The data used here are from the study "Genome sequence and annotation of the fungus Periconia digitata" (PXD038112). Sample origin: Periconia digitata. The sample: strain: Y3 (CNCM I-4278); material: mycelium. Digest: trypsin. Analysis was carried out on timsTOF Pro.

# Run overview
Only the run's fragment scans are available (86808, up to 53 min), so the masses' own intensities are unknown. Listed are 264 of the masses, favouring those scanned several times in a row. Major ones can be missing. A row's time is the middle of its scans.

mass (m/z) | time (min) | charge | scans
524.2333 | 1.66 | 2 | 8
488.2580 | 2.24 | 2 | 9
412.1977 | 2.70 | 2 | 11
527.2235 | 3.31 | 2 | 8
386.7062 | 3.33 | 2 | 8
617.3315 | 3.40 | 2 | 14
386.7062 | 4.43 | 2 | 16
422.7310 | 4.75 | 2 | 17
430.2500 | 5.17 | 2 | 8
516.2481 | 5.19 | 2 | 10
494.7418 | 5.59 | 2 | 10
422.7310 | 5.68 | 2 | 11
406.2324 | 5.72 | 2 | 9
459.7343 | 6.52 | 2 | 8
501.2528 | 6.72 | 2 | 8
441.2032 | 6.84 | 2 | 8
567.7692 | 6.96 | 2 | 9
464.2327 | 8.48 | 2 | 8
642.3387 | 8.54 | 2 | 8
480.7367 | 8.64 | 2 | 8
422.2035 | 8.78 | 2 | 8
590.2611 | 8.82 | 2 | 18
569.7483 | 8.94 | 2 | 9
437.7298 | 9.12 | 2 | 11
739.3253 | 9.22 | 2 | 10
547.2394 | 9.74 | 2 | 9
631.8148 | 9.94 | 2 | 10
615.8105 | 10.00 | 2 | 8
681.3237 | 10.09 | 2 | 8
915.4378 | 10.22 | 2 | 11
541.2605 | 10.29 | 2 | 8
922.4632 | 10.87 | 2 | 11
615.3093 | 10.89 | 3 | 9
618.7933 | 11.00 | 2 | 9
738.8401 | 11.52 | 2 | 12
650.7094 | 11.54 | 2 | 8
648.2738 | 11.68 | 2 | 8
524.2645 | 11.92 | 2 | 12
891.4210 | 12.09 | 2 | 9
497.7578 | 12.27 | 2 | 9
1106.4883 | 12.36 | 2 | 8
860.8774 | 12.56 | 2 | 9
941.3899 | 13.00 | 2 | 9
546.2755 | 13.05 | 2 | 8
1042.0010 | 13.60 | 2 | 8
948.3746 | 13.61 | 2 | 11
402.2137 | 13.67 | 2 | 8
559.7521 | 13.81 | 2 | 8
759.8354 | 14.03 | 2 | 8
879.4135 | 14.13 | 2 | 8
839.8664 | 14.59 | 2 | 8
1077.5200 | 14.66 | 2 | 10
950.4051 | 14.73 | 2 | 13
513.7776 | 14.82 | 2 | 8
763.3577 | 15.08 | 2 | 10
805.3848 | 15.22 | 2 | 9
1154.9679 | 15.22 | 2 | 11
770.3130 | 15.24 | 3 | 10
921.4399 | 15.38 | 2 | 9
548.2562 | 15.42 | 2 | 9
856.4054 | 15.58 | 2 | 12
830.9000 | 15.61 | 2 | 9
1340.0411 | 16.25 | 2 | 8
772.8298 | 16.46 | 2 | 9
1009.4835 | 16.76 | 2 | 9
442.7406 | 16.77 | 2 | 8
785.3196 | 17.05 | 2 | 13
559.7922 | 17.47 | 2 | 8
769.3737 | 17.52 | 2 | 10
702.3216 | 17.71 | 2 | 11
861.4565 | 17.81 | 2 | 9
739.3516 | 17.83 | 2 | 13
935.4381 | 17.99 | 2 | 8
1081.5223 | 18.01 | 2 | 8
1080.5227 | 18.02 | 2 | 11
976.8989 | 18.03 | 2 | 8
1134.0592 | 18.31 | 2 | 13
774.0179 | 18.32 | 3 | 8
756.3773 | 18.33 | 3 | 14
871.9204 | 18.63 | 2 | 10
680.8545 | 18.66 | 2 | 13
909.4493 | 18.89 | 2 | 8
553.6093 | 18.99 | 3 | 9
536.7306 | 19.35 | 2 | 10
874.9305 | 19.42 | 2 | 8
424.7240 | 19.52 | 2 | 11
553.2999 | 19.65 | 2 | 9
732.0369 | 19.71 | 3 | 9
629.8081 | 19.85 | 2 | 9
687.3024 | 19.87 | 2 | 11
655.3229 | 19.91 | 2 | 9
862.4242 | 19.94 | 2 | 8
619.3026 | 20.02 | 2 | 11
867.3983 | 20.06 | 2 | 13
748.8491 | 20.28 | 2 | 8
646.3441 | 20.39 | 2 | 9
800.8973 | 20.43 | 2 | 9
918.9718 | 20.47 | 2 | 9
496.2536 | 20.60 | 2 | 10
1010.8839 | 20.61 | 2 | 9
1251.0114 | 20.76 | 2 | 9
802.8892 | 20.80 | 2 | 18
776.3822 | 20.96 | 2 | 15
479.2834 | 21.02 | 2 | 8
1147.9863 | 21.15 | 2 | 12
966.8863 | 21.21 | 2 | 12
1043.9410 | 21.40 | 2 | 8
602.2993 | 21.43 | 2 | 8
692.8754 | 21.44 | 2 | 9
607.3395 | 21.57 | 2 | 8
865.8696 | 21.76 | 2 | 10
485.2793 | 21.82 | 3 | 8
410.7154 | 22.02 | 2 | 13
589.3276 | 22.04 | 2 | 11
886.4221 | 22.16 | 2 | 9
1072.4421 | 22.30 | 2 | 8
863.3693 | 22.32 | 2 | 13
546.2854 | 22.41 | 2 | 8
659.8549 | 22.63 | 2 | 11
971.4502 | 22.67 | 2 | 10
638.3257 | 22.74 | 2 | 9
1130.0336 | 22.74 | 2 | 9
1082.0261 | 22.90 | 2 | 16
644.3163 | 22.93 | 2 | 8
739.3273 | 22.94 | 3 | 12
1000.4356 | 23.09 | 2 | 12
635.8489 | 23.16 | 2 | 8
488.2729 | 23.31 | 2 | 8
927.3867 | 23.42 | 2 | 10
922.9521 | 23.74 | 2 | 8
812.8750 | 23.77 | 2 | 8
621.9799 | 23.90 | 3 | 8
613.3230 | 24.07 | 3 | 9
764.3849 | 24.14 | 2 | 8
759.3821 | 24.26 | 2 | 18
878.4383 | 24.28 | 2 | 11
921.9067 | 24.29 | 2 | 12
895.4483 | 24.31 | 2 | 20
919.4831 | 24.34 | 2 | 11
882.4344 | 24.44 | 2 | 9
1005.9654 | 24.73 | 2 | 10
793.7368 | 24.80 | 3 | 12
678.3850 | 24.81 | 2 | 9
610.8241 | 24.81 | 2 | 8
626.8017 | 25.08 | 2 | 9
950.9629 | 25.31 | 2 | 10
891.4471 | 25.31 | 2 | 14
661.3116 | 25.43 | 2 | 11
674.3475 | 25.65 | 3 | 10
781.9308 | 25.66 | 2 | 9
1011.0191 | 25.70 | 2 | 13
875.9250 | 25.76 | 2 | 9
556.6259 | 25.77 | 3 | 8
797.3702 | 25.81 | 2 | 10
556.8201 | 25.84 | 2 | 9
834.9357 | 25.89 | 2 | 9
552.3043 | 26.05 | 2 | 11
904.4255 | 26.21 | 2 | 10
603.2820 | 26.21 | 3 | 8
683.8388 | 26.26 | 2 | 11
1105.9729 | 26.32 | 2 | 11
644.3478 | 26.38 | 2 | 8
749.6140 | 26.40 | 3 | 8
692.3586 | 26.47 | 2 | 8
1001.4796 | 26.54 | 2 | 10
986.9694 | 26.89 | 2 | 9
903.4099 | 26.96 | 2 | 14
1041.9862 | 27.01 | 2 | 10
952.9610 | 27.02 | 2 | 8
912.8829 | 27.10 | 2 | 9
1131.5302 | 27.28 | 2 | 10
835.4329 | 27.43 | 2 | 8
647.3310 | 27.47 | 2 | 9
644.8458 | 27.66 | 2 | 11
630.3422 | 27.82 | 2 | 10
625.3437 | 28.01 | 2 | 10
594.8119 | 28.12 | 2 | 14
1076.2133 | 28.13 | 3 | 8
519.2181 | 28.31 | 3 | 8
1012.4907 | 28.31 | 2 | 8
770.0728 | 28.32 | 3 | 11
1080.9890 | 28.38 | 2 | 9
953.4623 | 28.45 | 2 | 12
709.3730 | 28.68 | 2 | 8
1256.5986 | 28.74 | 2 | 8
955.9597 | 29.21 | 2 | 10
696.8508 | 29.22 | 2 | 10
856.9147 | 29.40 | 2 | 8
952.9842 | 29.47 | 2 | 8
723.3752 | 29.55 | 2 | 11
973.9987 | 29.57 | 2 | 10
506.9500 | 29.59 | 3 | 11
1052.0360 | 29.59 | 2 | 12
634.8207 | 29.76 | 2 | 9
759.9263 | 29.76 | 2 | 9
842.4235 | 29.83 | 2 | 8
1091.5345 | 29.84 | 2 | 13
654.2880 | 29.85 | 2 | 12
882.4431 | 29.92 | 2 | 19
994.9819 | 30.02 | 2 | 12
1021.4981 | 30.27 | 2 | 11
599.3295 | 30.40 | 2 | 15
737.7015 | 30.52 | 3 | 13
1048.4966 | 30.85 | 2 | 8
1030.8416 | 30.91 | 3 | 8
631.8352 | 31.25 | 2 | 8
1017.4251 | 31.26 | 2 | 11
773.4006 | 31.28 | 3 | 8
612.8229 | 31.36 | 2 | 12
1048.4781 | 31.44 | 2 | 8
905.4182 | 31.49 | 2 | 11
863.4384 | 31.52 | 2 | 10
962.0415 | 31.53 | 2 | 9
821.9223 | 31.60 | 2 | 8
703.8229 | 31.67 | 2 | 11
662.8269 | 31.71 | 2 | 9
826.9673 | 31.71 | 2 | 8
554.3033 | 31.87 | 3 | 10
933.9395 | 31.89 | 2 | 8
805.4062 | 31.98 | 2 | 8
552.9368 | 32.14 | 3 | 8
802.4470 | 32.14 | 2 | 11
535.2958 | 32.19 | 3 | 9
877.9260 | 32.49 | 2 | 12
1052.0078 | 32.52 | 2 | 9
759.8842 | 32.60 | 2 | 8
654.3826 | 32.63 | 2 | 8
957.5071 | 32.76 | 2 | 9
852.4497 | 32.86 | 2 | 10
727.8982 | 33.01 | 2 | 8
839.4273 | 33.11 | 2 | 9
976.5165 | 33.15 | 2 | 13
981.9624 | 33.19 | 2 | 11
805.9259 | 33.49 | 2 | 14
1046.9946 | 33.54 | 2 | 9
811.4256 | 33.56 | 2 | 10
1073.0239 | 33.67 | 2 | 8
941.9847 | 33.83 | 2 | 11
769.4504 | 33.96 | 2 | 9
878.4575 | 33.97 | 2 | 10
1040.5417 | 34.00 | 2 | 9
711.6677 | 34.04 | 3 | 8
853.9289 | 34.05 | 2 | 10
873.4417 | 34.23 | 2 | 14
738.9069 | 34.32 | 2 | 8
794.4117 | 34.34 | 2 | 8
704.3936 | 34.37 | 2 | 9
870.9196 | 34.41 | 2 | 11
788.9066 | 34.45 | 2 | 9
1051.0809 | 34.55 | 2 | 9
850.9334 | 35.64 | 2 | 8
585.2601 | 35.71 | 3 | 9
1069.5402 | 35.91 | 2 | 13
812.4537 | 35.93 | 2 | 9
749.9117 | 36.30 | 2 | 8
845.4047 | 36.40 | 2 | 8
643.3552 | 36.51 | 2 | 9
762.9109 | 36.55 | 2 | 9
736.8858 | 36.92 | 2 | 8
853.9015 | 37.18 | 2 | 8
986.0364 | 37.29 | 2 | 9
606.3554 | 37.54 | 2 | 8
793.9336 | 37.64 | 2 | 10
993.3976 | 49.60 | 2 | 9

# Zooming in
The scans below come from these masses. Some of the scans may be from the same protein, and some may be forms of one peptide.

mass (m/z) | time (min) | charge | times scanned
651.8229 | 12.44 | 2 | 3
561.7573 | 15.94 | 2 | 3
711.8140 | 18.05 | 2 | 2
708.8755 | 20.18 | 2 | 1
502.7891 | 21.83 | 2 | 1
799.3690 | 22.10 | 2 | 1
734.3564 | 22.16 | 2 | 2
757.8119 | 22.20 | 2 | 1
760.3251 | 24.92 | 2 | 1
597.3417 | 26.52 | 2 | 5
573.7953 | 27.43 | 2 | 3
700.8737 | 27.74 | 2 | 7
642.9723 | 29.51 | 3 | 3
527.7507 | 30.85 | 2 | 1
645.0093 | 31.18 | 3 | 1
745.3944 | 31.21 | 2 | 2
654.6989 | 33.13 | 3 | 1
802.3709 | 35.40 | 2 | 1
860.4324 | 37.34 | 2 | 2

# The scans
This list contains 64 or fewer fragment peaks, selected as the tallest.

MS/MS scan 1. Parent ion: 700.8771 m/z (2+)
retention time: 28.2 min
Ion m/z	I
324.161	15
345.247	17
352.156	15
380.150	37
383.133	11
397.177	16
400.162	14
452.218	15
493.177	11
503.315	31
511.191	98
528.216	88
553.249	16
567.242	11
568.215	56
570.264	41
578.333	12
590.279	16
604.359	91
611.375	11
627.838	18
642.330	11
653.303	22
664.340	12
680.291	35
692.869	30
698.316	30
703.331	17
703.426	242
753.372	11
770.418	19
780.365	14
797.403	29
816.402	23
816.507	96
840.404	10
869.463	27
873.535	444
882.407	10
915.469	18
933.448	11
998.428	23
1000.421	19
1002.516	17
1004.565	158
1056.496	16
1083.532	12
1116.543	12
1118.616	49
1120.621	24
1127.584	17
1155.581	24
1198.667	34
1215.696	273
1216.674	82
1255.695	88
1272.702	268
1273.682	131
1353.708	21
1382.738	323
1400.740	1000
Matched peaks: y3 at 345.247, y5 at 503.315, y6 at 604.359, y7 at 703.426, y8 at 816.507, y9 at 873.535, y10 at 1004.565, y11 at 1118.616, y12 at 1215.696, y13 at 1272.702, b5 at 397.177, b6 at 528.216, b8 at 698.316, b9 at 797.403, b12 at 1056.496, b13 at 1155.581, y12-NH3 at 1198.667, y13-NH3 at 1255.695, y13-H2O^2 at 627.838, b5-NH3 at 380.150, b6-NH3 at 511.191, b7-H2O at 567.242, b7-NH3 at 568.215, b9-NH3 at 780.365, a13 at 1127.584, prec at 1400.740, internal GPNM at 400.162
Potential peptides: {"GAGPNMGIVTSAVVK": "high, 99%"}

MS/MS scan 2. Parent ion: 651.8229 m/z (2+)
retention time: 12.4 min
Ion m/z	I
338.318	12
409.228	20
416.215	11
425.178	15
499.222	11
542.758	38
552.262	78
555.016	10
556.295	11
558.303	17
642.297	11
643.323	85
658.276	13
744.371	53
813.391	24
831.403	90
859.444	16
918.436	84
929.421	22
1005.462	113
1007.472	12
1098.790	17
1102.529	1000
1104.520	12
Matched peaks: y3 at 409.228, y4 at 556.295, y5 at 643.323, y6 at 744.371, y7 at 831.403, y8 at 918.436, y9 at 1005.462, y10 at 1102.529, y7-H2O at 813.391, y10-H2O^2 at 542.758, b7-H2O at 642.297
Potential peptides: {"SIPSSSTSFPHR": "high, 99%"}

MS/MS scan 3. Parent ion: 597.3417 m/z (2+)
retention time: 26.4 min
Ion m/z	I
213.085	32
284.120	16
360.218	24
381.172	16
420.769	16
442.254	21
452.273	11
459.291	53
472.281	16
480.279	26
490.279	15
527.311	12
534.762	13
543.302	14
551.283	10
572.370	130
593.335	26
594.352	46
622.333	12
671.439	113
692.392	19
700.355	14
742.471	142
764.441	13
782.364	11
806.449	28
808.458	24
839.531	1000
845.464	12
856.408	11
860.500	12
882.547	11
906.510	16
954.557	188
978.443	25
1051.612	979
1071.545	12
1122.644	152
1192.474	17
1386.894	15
Matched peaks: y3 at 360.218, y4 at 459.291, y5 at 572.370, y6 at 671.439, y7 at 742.471, y8 at 839.531, y9 at 954.557, y10 at 1051.612, y11 at 1122.644, internal PD at 213.085, internal APD at 284.120, internal APDP at 381.172
Potential peptides: {"AAPDPAVIVNVK": "high, 99%"}

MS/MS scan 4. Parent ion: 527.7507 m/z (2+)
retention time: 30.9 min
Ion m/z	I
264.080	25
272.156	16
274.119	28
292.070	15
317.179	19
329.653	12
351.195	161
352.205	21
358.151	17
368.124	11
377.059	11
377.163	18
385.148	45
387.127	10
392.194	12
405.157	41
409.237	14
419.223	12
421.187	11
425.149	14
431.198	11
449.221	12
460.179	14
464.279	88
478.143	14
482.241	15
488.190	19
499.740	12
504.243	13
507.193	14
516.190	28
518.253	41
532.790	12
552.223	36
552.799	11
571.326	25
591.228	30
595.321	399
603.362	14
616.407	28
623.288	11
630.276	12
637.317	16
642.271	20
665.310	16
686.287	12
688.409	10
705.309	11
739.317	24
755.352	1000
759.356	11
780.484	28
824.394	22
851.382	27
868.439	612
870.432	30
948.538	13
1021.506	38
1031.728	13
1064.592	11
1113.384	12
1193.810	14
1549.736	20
Matched peaks: y3 at 351.195, y4 at 464.279, y5 at 595.321, y6 at 755.352, y7 at 868.439, b4 at 460.179, b5 at 591.228, b7 at 851.382, b6-H2O at 686.287, a3 at 272.156, internal LC(cam) at 274.119, internal MIF at 392.194, internal LC(cam)M at 405.157, internal MIFG at 449.221, internal C(cam)MIF at 552.223
Potential peptides: {"GELC(cam)MIFGK": "high, 99%"}

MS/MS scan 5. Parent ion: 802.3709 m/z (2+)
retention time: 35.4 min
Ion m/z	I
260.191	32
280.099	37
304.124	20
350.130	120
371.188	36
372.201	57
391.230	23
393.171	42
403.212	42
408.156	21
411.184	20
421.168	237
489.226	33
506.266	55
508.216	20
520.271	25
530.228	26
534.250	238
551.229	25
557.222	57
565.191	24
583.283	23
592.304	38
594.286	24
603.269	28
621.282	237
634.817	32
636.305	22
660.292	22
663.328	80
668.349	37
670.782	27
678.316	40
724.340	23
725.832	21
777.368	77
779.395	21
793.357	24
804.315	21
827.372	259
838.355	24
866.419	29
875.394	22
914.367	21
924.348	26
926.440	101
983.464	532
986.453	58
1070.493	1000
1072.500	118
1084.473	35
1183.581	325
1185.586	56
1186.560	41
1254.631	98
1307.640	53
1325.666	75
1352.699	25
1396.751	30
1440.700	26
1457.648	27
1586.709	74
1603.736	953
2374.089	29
Matched peaks: y2 at 260.191, y3 at 391.230, y4 at 520.271, y6 at 827.372, y7 at 926.440, y8 at 983.464, y9 at 1070.493, y10 at 1183.581, y10^2 at 592.304, y11 at 1254.631, y12 at 1325.666, y12^2 at 663.328, y13 at 1440.700, b3 at 350.130, b4 at 421.168, b5 at 534.250, b6 at 621.282, b7 at 678.316, b8 at 777.368, b10 at 1084.473, b13 at 1457.648, y10-H2O^2 at 583.283, y12-H2O at 1307.640, b6-H2O at 603.269, b7-H2O at 660.292, a4 at 393.171, prec-H2O^2 at 793.357, prec at 1603.736, internal DAAL at 371.188, internal FEM at 408.156
Potential peptides: {"YDAALSGVC(cam)FEMLK": "high, 99%"}

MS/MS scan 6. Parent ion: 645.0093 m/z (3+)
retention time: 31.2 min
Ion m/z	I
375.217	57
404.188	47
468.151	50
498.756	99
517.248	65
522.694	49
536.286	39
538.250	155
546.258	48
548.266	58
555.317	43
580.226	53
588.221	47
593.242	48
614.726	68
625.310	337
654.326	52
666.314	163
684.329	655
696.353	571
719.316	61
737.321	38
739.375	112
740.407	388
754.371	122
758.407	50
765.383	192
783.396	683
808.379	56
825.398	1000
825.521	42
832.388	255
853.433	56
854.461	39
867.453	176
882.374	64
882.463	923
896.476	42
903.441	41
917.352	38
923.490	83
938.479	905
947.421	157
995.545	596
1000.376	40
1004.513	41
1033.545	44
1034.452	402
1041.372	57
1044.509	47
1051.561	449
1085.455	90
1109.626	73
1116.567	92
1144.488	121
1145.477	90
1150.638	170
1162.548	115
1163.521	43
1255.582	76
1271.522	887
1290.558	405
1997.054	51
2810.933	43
Matched peaks: y5 at 625.310, y6 at 696.353, y7 at 825.398, y8 at 938.479, y9 at 1051.561, y10 at 1150.638, b7 at 684.329, b8 at 783.396, b9 at 882.463, b10 at 995.545, y9-H2O at 1033.545, b7-H2O at 666.314, b8-H2O at 765.383
Potential peptides: {"KPGAENSVVLLEAYSLDK": "fairly high, 90%"}

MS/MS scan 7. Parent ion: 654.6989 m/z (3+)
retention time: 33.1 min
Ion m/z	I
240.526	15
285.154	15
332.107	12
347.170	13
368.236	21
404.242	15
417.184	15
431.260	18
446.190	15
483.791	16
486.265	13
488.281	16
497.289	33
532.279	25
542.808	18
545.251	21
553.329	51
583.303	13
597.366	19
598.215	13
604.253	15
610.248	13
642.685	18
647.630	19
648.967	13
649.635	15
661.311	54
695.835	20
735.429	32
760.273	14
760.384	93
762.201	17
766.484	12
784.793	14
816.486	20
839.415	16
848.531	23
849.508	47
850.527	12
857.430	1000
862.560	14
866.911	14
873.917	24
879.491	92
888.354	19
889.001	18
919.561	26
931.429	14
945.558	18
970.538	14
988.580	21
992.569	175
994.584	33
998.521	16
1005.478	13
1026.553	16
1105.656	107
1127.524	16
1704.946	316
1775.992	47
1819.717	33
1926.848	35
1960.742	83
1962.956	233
Matched peaks: -
Potential peptides: unidentified

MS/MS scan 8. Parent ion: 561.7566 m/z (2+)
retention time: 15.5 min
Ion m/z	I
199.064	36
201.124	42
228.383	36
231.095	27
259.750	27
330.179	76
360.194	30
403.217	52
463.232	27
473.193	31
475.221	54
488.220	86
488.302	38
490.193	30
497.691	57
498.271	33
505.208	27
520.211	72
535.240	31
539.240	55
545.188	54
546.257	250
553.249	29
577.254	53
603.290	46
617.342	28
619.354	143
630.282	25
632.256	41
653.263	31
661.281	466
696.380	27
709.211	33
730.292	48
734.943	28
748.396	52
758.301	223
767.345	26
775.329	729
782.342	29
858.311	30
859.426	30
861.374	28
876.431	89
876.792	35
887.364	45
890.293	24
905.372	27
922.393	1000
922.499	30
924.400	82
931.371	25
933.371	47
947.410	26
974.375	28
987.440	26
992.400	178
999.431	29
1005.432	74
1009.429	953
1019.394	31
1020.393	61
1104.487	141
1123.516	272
Matched peaks: y3 at 360.194, y4 at 475.221, y5 at 546.257, y6 at 661.281, y7 at 775.329, y8 at 922.393, y9 at 1009.429, y9^2 at 505.208, b2 at 201.124, b5 at 577.254, y7-NH3 at 758.301, y8-NH3 at 905.372, y9-NH3 at 992.400, b3-H2O at 330.179, b6-H2O at 630.282, b9-NH3 at 931.371, prec-NH3^2 at 553.249
Potential peptides: {"ISFNDADANR": "high, 99%"}

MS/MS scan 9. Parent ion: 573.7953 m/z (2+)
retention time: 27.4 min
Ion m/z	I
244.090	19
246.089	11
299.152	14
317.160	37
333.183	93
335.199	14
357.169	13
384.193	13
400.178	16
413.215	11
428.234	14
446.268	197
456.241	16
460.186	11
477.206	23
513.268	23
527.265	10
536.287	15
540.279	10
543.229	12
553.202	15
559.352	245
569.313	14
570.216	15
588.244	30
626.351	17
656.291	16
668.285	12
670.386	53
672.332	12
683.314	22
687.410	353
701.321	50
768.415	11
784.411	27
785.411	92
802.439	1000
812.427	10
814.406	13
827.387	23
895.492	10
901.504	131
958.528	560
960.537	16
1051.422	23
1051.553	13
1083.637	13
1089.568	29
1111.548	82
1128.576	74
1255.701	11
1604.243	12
Matched peaks: y3 at 333.183, y4 at 446.268, y5 at 559.352, y6 at 687.410, y7 at 802.439, y8 at 901.504, y9 at 958.528, y10 at 1089.568, b3 at 246.089, b5 at 460.186, b6 at 588.244, b7 at 701.321, b8 at 814.406, y6-NH3 at 670.386, y6-H2O^2 at 335.199, y7-H2O at 784.411, y7-NH3 at 785.411, y10-H2O^2 at 536.287, b7-H2O at 683.314, internal DQ at 244.090, internal GVDQ at 400.178, internal VDQI at 456.241
Potential peptides: {"GMGVDQIISAR": "high, 99%"}

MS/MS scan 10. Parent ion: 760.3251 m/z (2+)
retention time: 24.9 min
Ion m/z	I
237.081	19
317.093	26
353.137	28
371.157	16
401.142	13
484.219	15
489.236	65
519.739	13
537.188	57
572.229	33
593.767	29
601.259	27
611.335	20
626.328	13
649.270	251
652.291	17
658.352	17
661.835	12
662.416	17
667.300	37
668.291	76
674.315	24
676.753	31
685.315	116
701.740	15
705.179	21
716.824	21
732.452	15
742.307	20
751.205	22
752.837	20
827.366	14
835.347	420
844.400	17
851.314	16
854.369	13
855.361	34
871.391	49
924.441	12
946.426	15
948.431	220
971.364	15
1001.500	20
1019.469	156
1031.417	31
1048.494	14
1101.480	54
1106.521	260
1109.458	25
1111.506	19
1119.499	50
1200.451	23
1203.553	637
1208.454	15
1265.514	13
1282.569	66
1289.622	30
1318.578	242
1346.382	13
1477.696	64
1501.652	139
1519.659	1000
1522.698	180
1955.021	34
Matched peaks: y5 at 489.236, y6 at 649.270, y7 at 835.347, y8 at 948.431, y9 at 1019.469, y11 at 1203.553, y12 at 1318.578, b6 at 572.229, b7 at 685.315, b8 at 871.391, b9 at 1031.417, y11-NH3^2 at 593.767, b7-H2O at 667.300, b7-NH3 at 668.291, b8-NH3 at 854.369, b11-NH3 at 1200.451, prec at 1519.659, internal DPSA at 371.157
Potential peptides: {"SNDPSALWC(cam)GEAGR": "high, 99%"}

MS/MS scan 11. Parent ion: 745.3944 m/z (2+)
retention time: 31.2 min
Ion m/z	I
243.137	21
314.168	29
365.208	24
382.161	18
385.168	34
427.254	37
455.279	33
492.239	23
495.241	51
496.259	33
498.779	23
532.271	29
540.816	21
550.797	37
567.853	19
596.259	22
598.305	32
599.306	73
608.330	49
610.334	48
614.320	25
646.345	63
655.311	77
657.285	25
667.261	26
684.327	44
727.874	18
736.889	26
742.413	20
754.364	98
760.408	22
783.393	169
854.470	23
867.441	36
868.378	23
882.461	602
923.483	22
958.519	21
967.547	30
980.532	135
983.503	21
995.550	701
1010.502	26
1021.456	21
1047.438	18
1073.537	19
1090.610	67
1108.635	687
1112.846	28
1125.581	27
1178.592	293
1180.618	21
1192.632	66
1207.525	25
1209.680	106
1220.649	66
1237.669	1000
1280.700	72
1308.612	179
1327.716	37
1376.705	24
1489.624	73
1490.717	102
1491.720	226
Against scan 6, this peptide measures about 443.23 Da lighter. Shared peaks include scan 6's b7, b8, b9 and b10. Moved by the same mass: that scan's y7 to 382.161 (y3 here), y8 to 495.241 (y4 here), y9 to 608.330 (y5 here).
Matched peaks: y3 at 382.161, y4 at 495.241, y5 at 608.330, b7 at 684.327, b8 at 783.393, b9 at 882.461, b10 at 995.550, b11 at 1108.635, b12 at 1237.669, b11-H2O at 1090.610, b12-NH3 at 1220.649, b12-H2O^2 at 610.334, b13-NH3^2 at 646.345, a9 at 854.470, a10 at 967.547, a12 at 1209.680, prec-NH3^2 at 736.889, internal LEA at 314.168, internal LLEA at 427.254
Potential peptides: {"KPGAENSVVLLEAY": "fairly high, 90%"}

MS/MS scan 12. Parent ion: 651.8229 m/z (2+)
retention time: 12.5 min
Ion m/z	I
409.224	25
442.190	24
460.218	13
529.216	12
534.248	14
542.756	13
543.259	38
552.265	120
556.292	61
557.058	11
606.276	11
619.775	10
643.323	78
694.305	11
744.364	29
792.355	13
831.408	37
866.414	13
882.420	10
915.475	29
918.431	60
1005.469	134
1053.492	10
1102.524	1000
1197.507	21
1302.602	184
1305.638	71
Same precursor as scan 2 and at about the same time. Shared peaks include that scan's y3, y4, y5, y6, y7, y8, y9 and y10.
Matched peaks: y3 at 409.224, y4 at 556.292, y5 at 643.323, y6 at 744.364, y7 at 831.408, y8 at 918.431, y9 at 1005.469, y10 at 1102.524, y10-H2O^2 at 542.756, y10-NH3^2 at 543.259
Potential peptides: {"SIPSSSTSFPHR": "high, 99%"}

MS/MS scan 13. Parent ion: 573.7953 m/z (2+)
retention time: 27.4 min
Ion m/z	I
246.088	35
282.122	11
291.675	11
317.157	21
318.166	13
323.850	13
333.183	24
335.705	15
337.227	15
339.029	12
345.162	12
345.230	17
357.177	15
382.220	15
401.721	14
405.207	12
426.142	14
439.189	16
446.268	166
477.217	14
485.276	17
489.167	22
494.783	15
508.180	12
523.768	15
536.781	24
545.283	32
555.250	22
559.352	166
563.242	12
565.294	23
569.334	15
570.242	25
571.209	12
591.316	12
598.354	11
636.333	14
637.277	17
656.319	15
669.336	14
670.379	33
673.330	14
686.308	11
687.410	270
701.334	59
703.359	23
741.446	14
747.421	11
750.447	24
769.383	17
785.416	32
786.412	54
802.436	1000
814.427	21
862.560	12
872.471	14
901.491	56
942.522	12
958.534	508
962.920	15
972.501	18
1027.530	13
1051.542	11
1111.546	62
Same precursor as scan 9 and at about the same time. The peaks in common include that scan's b7, y3, y4, y5, y6, y7, y8 and y9.
Matched peaks: y3 at 333.183, y4 at 446.268, y5 at 559.352, y6 at 687.410, y7 at 802.436, y7^2 at 401.721, y8 at 901.491, y9 at 958.534, y10^2 at 545.283, b3 at 246.088, b4 at 345.162, b7 at 701.334, b8 at 814.427, b10 at 972.501, y6-NH3 at 670.379, y7-NH3 at 785.416, y10-NH3^2 at 536.781, b6-H2O at 570.242, b6-NH3 at 571.209, a7 at 673.330, a8 at 786.412, prec-NH3^2 at 565.294, internal DQI at 357.177
Potential peptides: {"GMGVDQIISAR": "high, 99%"}

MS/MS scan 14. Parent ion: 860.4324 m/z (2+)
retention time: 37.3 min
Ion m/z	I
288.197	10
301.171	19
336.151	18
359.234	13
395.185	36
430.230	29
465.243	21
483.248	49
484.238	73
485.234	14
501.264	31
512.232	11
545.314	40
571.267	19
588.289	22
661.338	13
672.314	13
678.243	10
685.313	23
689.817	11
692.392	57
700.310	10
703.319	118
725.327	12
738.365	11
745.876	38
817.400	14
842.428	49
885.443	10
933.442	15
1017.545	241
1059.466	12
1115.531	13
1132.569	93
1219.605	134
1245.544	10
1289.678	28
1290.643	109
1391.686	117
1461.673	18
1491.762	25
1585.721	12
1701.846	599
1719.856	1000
Matched peaks: y2 at 288.197, y3 at 359.234, y4 at 545.314, y5 at 692.392, y8 at 1017.545, y9 at 1132.569, y10 at 1219.605, y11 at 1290.643, y12 at 1391.686, y13^2 at 745.876, b4 at 430.230, b5 at 501.264, b6 at 588.289, b7 at 703.319, y9-NH3 at 1115.531, b5-H2O at 483.248, b5-NH3 at 484.238, b6-NH3 at 571.267, b7-H2O at 685.313, prec at 1719.856
Potential peptides: {"QTVTASDPDLFWAIR": "high, 99%"}

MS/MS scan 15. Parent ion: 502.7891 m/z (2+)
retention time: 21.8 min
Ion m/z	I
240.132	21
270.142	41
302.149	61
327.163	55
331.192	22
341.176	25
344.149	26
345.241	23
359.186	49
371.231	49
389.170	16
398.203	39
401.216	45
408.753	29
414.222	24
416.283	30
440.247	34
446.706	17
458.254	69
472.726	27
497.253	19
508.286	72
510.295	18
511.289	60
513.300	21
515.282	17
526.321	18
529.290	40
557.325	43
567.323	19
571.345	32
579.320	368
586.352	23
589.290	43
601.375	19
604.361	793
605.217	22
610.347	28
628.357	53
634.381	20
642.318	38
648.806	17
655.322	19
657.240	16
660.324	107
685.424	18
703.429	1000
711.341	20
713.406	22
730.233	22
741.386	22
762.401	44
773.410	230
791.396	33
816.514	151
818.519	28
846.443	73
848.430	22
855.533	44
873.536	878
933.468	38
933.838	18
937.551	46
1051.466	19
Relative to scan 1, this peptide measures about 396.18 Da lighter. Recurring here: scan 1's y3, y6, y7, y8 and y9. Shifted by that mass: scan 1's b8 to 302.149 (b3 here), b9 to 401.216 (b4 here), b12 to 660.324 (b7 here).
Matched peaks: y3 at 345.241, y4 at 416.283, y6 at 604.361, y7 at 703.429, y8 at 816.514, y8^2 at 408.753, y9 at 873.536, b3 at 302.149, b4 at 401.216, b6 at 589.290, b7 at 660.324, y6-H2O at 586.352, y7-H2O at 685.424, y9-H2O at 855.533, b7-H2O at 642.318, b8-H2O at 741.386
Potential peptides: {"MGIVTSAVVK": "high, 99%"}

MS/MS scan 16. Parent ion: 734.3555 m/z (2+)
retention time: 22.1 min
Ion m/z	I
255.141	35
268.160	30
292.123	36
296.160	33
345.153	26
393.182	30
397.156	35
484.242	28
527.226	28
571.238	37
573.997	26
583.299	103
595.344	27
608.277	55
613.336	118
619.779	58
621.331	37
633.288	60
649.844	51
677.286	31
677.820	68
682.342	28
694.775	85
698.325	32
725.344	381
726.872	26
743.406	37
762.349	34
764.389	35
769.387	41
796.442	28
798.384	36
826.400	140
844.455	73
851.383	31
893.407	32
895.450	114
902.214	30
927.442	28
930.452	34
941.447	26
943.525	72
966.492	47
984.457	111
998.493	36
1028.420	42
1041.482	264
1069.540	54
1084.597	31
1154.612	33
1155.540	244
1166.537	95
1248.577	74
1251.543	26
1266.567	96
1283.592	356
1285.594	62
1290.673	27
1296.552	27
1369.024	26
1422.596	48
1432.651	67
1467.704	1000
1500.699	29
Matched peaks: y5 at 583.299, y6 at 769.387, y7 at 826.400, y8 at 927.442, y9 at 984.457, y10 at 1041.482, y11 at 1155.540, y12 at 1283.592, y13^2 at 677.820, b5 at 484.242, y12-NH3 at 1266.567, y12-H2O^2 at 633.288, b3-NH3 at 296.160, prec-H2O^2 at 725.344, prec at 1467.704, internal TGW at 345.153
Potential peptides: {"LAQNGGTGWSTTFK": "high, 99%"}

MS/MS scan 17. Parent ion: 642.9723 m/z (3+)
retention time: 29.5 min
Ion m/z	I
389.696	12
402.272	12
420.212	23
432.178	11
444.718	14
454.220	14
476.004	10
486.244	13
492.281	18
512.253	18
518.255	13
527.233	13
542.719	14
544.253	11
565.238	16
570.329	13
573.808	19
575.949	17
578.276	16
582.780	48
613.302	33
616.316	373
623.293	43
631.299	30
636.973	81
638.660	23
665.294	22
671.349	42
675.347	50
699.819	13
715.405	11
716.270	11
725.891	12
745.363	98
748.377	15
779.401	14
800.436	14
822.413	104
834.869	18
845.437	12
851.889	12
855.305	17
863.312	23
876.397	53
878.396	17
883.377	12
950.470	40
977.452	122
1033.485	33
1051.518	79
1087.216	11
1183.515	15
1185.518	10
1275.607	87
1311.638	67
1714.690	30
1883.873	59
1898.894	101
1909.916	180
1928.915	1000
Matched peaks: y5 at 616.316, y6 at 745.363, y7 at 876.397, y8 at 977.452, b7 at 675.347, b8 at 822.413, b9 at 950.470, b10 at 1051.518, y9-H2O^2 at 544.253, b11-H2O^2 at 582.780, prec-H2O^3 at 636.973
Potential peptides: {"KPSFSAGFQTMEPSAWR": "fairly high, 90%"}

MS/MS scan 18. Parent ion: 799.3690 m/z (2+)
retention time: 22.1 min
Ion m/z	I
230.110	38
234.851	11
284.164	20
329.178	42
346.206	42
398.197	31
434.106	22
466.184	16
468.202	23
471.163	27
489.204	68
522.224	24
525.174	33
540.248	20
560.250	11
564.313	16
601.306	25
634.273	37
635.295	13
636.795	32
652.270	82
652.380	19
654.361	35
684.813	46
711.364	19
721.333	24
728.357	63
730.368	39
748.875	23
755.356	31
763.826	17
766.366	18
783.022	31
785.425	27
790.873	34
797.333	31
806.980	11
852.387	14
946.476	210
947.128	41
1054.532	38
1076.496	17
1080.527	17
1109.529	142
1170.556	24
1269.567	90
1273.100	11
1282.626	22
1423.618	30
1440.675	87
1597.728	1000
Matched peaks: y6 at 728.357, y8 at 946.476, y9 at 1109.529, y10 at 1269.567, y10^2 at 635.295, y11^2 at 684.813, b3 at 230.110, b4 at 329.178, b5 at 489.204, b6 at 652.270, b13 at 1423.618, b6-H2O at 634.273, b8-H2O at 852.387, prec-NH3^2 at 790.873, prec at 1597.728, internal C(cam)YF at 471.163
Potential peptides: {"SAAVC(cam)YFATDIHSR": "fairly high, 90%"}

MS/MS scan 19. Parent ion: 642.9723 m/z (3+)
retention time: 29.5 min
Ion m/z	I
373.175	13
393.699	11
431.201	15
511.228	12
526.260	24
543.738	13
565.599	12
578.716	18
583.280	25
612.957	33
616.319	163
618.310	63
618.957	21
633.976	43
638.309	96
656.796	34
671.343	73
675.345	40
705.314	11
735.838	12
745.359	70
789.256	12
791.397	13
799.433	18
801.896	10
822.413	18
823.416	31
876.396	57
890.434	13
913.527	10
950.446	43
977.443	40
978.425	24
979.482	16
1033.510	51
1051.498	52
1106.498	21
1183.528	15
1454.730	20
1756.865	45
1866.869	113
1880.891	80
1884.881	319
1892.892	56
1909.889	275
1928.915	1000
The same precursor as scan 17 and at about the same time. The peaks in common include that scan's b7, b8, b10, y5, y6, y7 and y8.
Matched peaks: y5 at 616.319, y6 at 745.359, y7 at 876.396, y8 at 977.443, b6 at 618.310, b7 at 675.345, b8 at 822.413, b10 at 1051.498, b10^2 at 526.260, b10-H2O at 1033.510, b11-NH3^2 at 583.280
Potential peptides: {"KPSFSAGFQTMEPSAWR": "fairly high, 90%"}

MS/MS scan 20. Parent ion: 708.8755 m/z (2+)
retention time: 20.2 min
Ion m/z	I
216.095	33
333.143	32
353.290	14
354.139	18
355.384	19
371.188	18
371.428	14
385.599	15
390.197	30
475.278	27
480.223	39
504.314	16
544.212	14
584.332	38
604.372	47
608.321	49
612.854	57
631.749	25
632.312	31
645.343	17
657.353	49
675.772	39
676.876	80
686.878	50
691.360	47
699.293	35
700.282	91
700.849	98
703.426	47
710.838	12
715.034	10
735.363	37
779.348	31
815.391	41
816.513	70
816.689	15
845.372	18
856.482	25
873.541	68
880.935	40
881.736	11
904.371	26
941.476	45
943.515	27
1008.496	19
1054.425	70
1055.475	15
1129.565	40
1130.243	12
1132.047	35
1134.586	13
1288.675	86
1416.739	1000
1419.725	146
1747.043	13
Relative to scan 1, this peptide measures about 16.00 Da heavier. Shared peaks include scan 1's y6, y7, y8 and y9. Shifted by that mass: that scan's b6 to 544.212, y13 to 1288.675.
Matched peaks: y6 at 604.372, y7 at 703.426, y8 at 816.513, y9 at 873.541, y11 at 1134.586, y13 at 1288.675, b6 at 544.212, b12-CH4SO at 1008.496, b12-NH3 at 1055.475, prec-CH4SO^2 at 676.876, prec at 1416.739
Potential peptides: {"GAGPNM(ox)GIVTSAVVK": "fairly high, 90%"}

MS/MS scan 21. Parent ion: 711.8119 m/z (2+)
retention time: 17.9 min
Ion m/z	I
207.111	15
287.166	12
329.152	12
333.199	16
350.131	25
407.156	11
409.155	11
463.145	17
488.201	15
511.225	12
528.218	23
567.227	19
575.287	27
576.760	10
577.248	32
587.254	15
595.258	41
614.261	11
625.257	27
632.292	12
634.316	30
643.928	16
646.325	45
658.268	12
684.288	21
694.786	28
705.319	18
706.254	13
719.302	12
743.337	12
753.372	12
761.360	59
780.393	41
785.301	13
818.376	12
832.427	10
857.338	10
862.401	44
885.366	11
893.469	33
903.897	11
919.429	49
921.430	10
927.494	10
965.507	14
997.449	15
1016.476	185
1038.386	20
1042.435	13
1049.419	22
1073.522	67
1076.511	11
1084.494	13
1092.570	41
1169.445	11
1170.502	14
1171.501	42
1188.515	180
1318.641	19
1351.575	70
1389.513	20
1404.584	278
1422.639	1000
Matched peaks: y5 at 575.287, y6 at 646.325, y7 at 761.360, y8 at 862.401, y9 at 919.429, y10 at 1016.476, y11 at 1073.522, y12 at 1188.515, y13 at 1351.575, b3 at 350.131, b4 at 407.156, y7-H2O at 743.337, y12-H2O at 1170.502, y12-NH3 at 1171.501, a2 at 207.111
Potential peptides: {"AYDGPGTDAGNAWK": "high, 99%"}

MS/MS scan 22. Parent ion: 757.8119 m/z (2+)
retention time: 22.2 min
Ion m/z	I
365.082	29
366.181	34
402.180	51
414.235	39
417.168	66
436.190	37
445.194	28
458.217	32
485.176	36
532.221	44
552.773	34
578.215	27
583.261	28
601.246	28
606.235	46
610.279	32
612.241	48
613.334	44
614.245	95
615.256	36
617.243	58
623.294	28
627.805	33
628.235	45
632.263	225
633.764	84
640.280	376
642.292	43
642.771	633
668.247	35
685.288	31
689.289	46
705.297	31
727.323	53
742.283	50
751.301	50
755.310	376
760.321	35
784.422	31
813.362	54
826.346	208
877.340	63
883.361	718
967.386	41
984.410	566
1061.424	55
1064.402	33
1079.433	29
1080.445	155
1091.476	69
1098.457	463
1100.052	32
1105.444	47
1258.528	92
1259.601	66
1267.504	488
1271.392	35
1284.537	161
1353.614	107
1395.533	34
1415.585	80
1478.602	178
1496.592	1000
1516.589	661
Matched peaks: y3 at 436.190, y4 at 583.261, y5 at 640.280, y6 at 755.310, y7 at 826.346, y8 at 883.361, y9 at 984.410, y10 at 1098.457, y11 at 1284.537, y11^2 at 642.771, b3 at 417.168, b5 at 632.263, b6 at 689.289, b7 at 760.321, b10 at 1079.433, y9-NH3 at 967.386, y10-H2O at 1080.445, y11-NH3 at 1267.504, y11-H2O^2 at 633.764, b5-H2O at 614.245, b10-H2O at 1061.424
Potential peptides: {"TEWNTGADGFC(cam)TR": "high, 99%"}

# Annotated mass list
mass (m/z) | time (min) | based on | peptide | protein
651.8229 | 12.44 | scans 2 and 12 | SIPSSSTSFPHR | FAD-binding PCMH-type domain-containing protein (A0A9W4U6C0)
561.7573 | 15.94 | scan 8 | ISFNDADANR | FAD-binding PCMH-type domain-containing protein (A0A9W4U6C0)
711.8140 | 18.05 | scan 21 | AYDGPGTDAGNAWK | Dienelactone hydrolase domain-containing protein (A0A9W4XX11)
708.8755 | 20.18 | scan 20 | GAGPNM(ox)GIVTSAVVK | FAD-binding PCMH-type domain-containing protein (A0A9W4U6C0)
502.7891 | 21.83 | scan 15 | MGIVTSAVVK | FAD-binding PCMH-type domain-containing protein (A0A9W4U6C0)
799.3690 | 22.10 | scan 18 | SAAVC(cam)YFATDIHSR | Dienelactone hydrolase domain-containing protein (A0A9W4XX11)
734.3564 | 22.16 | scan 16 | LAQNGGTGWSTTFK | FAD-binding PCMH-type domain-containing protein (A0A9W4U6C0)
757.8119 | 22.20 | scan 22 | TEWNTGADGFC(cam)TR | FAD-binding PCMH-type domain-containing protein (A0A9W4U6C0)
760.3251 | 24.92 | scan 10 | SNDPSALWC(cam)GEAGR | Uncharacterized protein (A0A9W4UBW6)
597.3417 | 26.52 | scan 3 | AAPDPAVIVNVK | FAD-binding PCMH-type domain-containing protein (A0A9W4U6C0)
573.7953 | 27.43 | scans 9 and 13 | GMGVDQIISAR | FAD-binding PCMH-type domain-containing protein (A0A9W4U6C0)
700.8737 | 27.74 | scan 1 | GAGPNMGIVTSAVVK | FAD-binding PCMH-type domain-containing protein (A0A9W4U6C0)
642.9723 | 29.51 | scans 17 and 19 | KPSFSAGFQTMEPSAWR | FAD-binding PCMH-type domain-containing protein (A0A9W4U6C0)
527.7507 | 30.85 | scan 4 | GELC(cam)MIFGK | Dienelactone hydrolase domain-containing protein (A0A9W4XX11)
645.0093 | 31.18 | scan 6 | KPGAENSVVLLEAYSLDK | FAD-binding PCMH-type domain-containing protein (A0A9W4U6C0)
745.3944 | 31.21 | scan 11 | KPGAENSVVLLEAY | FAD-binding PCMH-type domain-containing protein (A0A9W4U6C0)
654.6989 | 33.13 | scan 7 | unassigned | -
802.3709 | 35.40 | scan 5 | YDAALSGVC(cam)FEMLK | Dienelactone hydrolase domain-containing protein (A0A9W4XX11)
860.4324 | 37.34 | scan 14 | QTVTASDPDLFWAIR | FAD-binding PCMH-type domain-containing protein (A0A9W4U6C0)

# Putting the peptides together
- Scans 1, 2, 3, 6, 8, 9, 11, 12, 13, 14, 15, 16, 17, 19, 20 and 22: 12 peptides of FAD-binding PCMH-type domain-containing protein (PDIGIT_LOCUS3273, A0A9W4U6C0). These scans cover residues 43-52, 57-68, 88-101, 175-185, 194-223, 317-329, 333-349, 361-378 and 381-392 of its 478 residues.
- Scans 4, 5, 18 and 21: 4 peptides of Dienelactone hydrolase domain-containing protein (PDIGIT_LOCUS10013, A0A9W4XX11). These scans cover residues 60-73, 124-137, 156-164 and 210-223 of its 248 residues.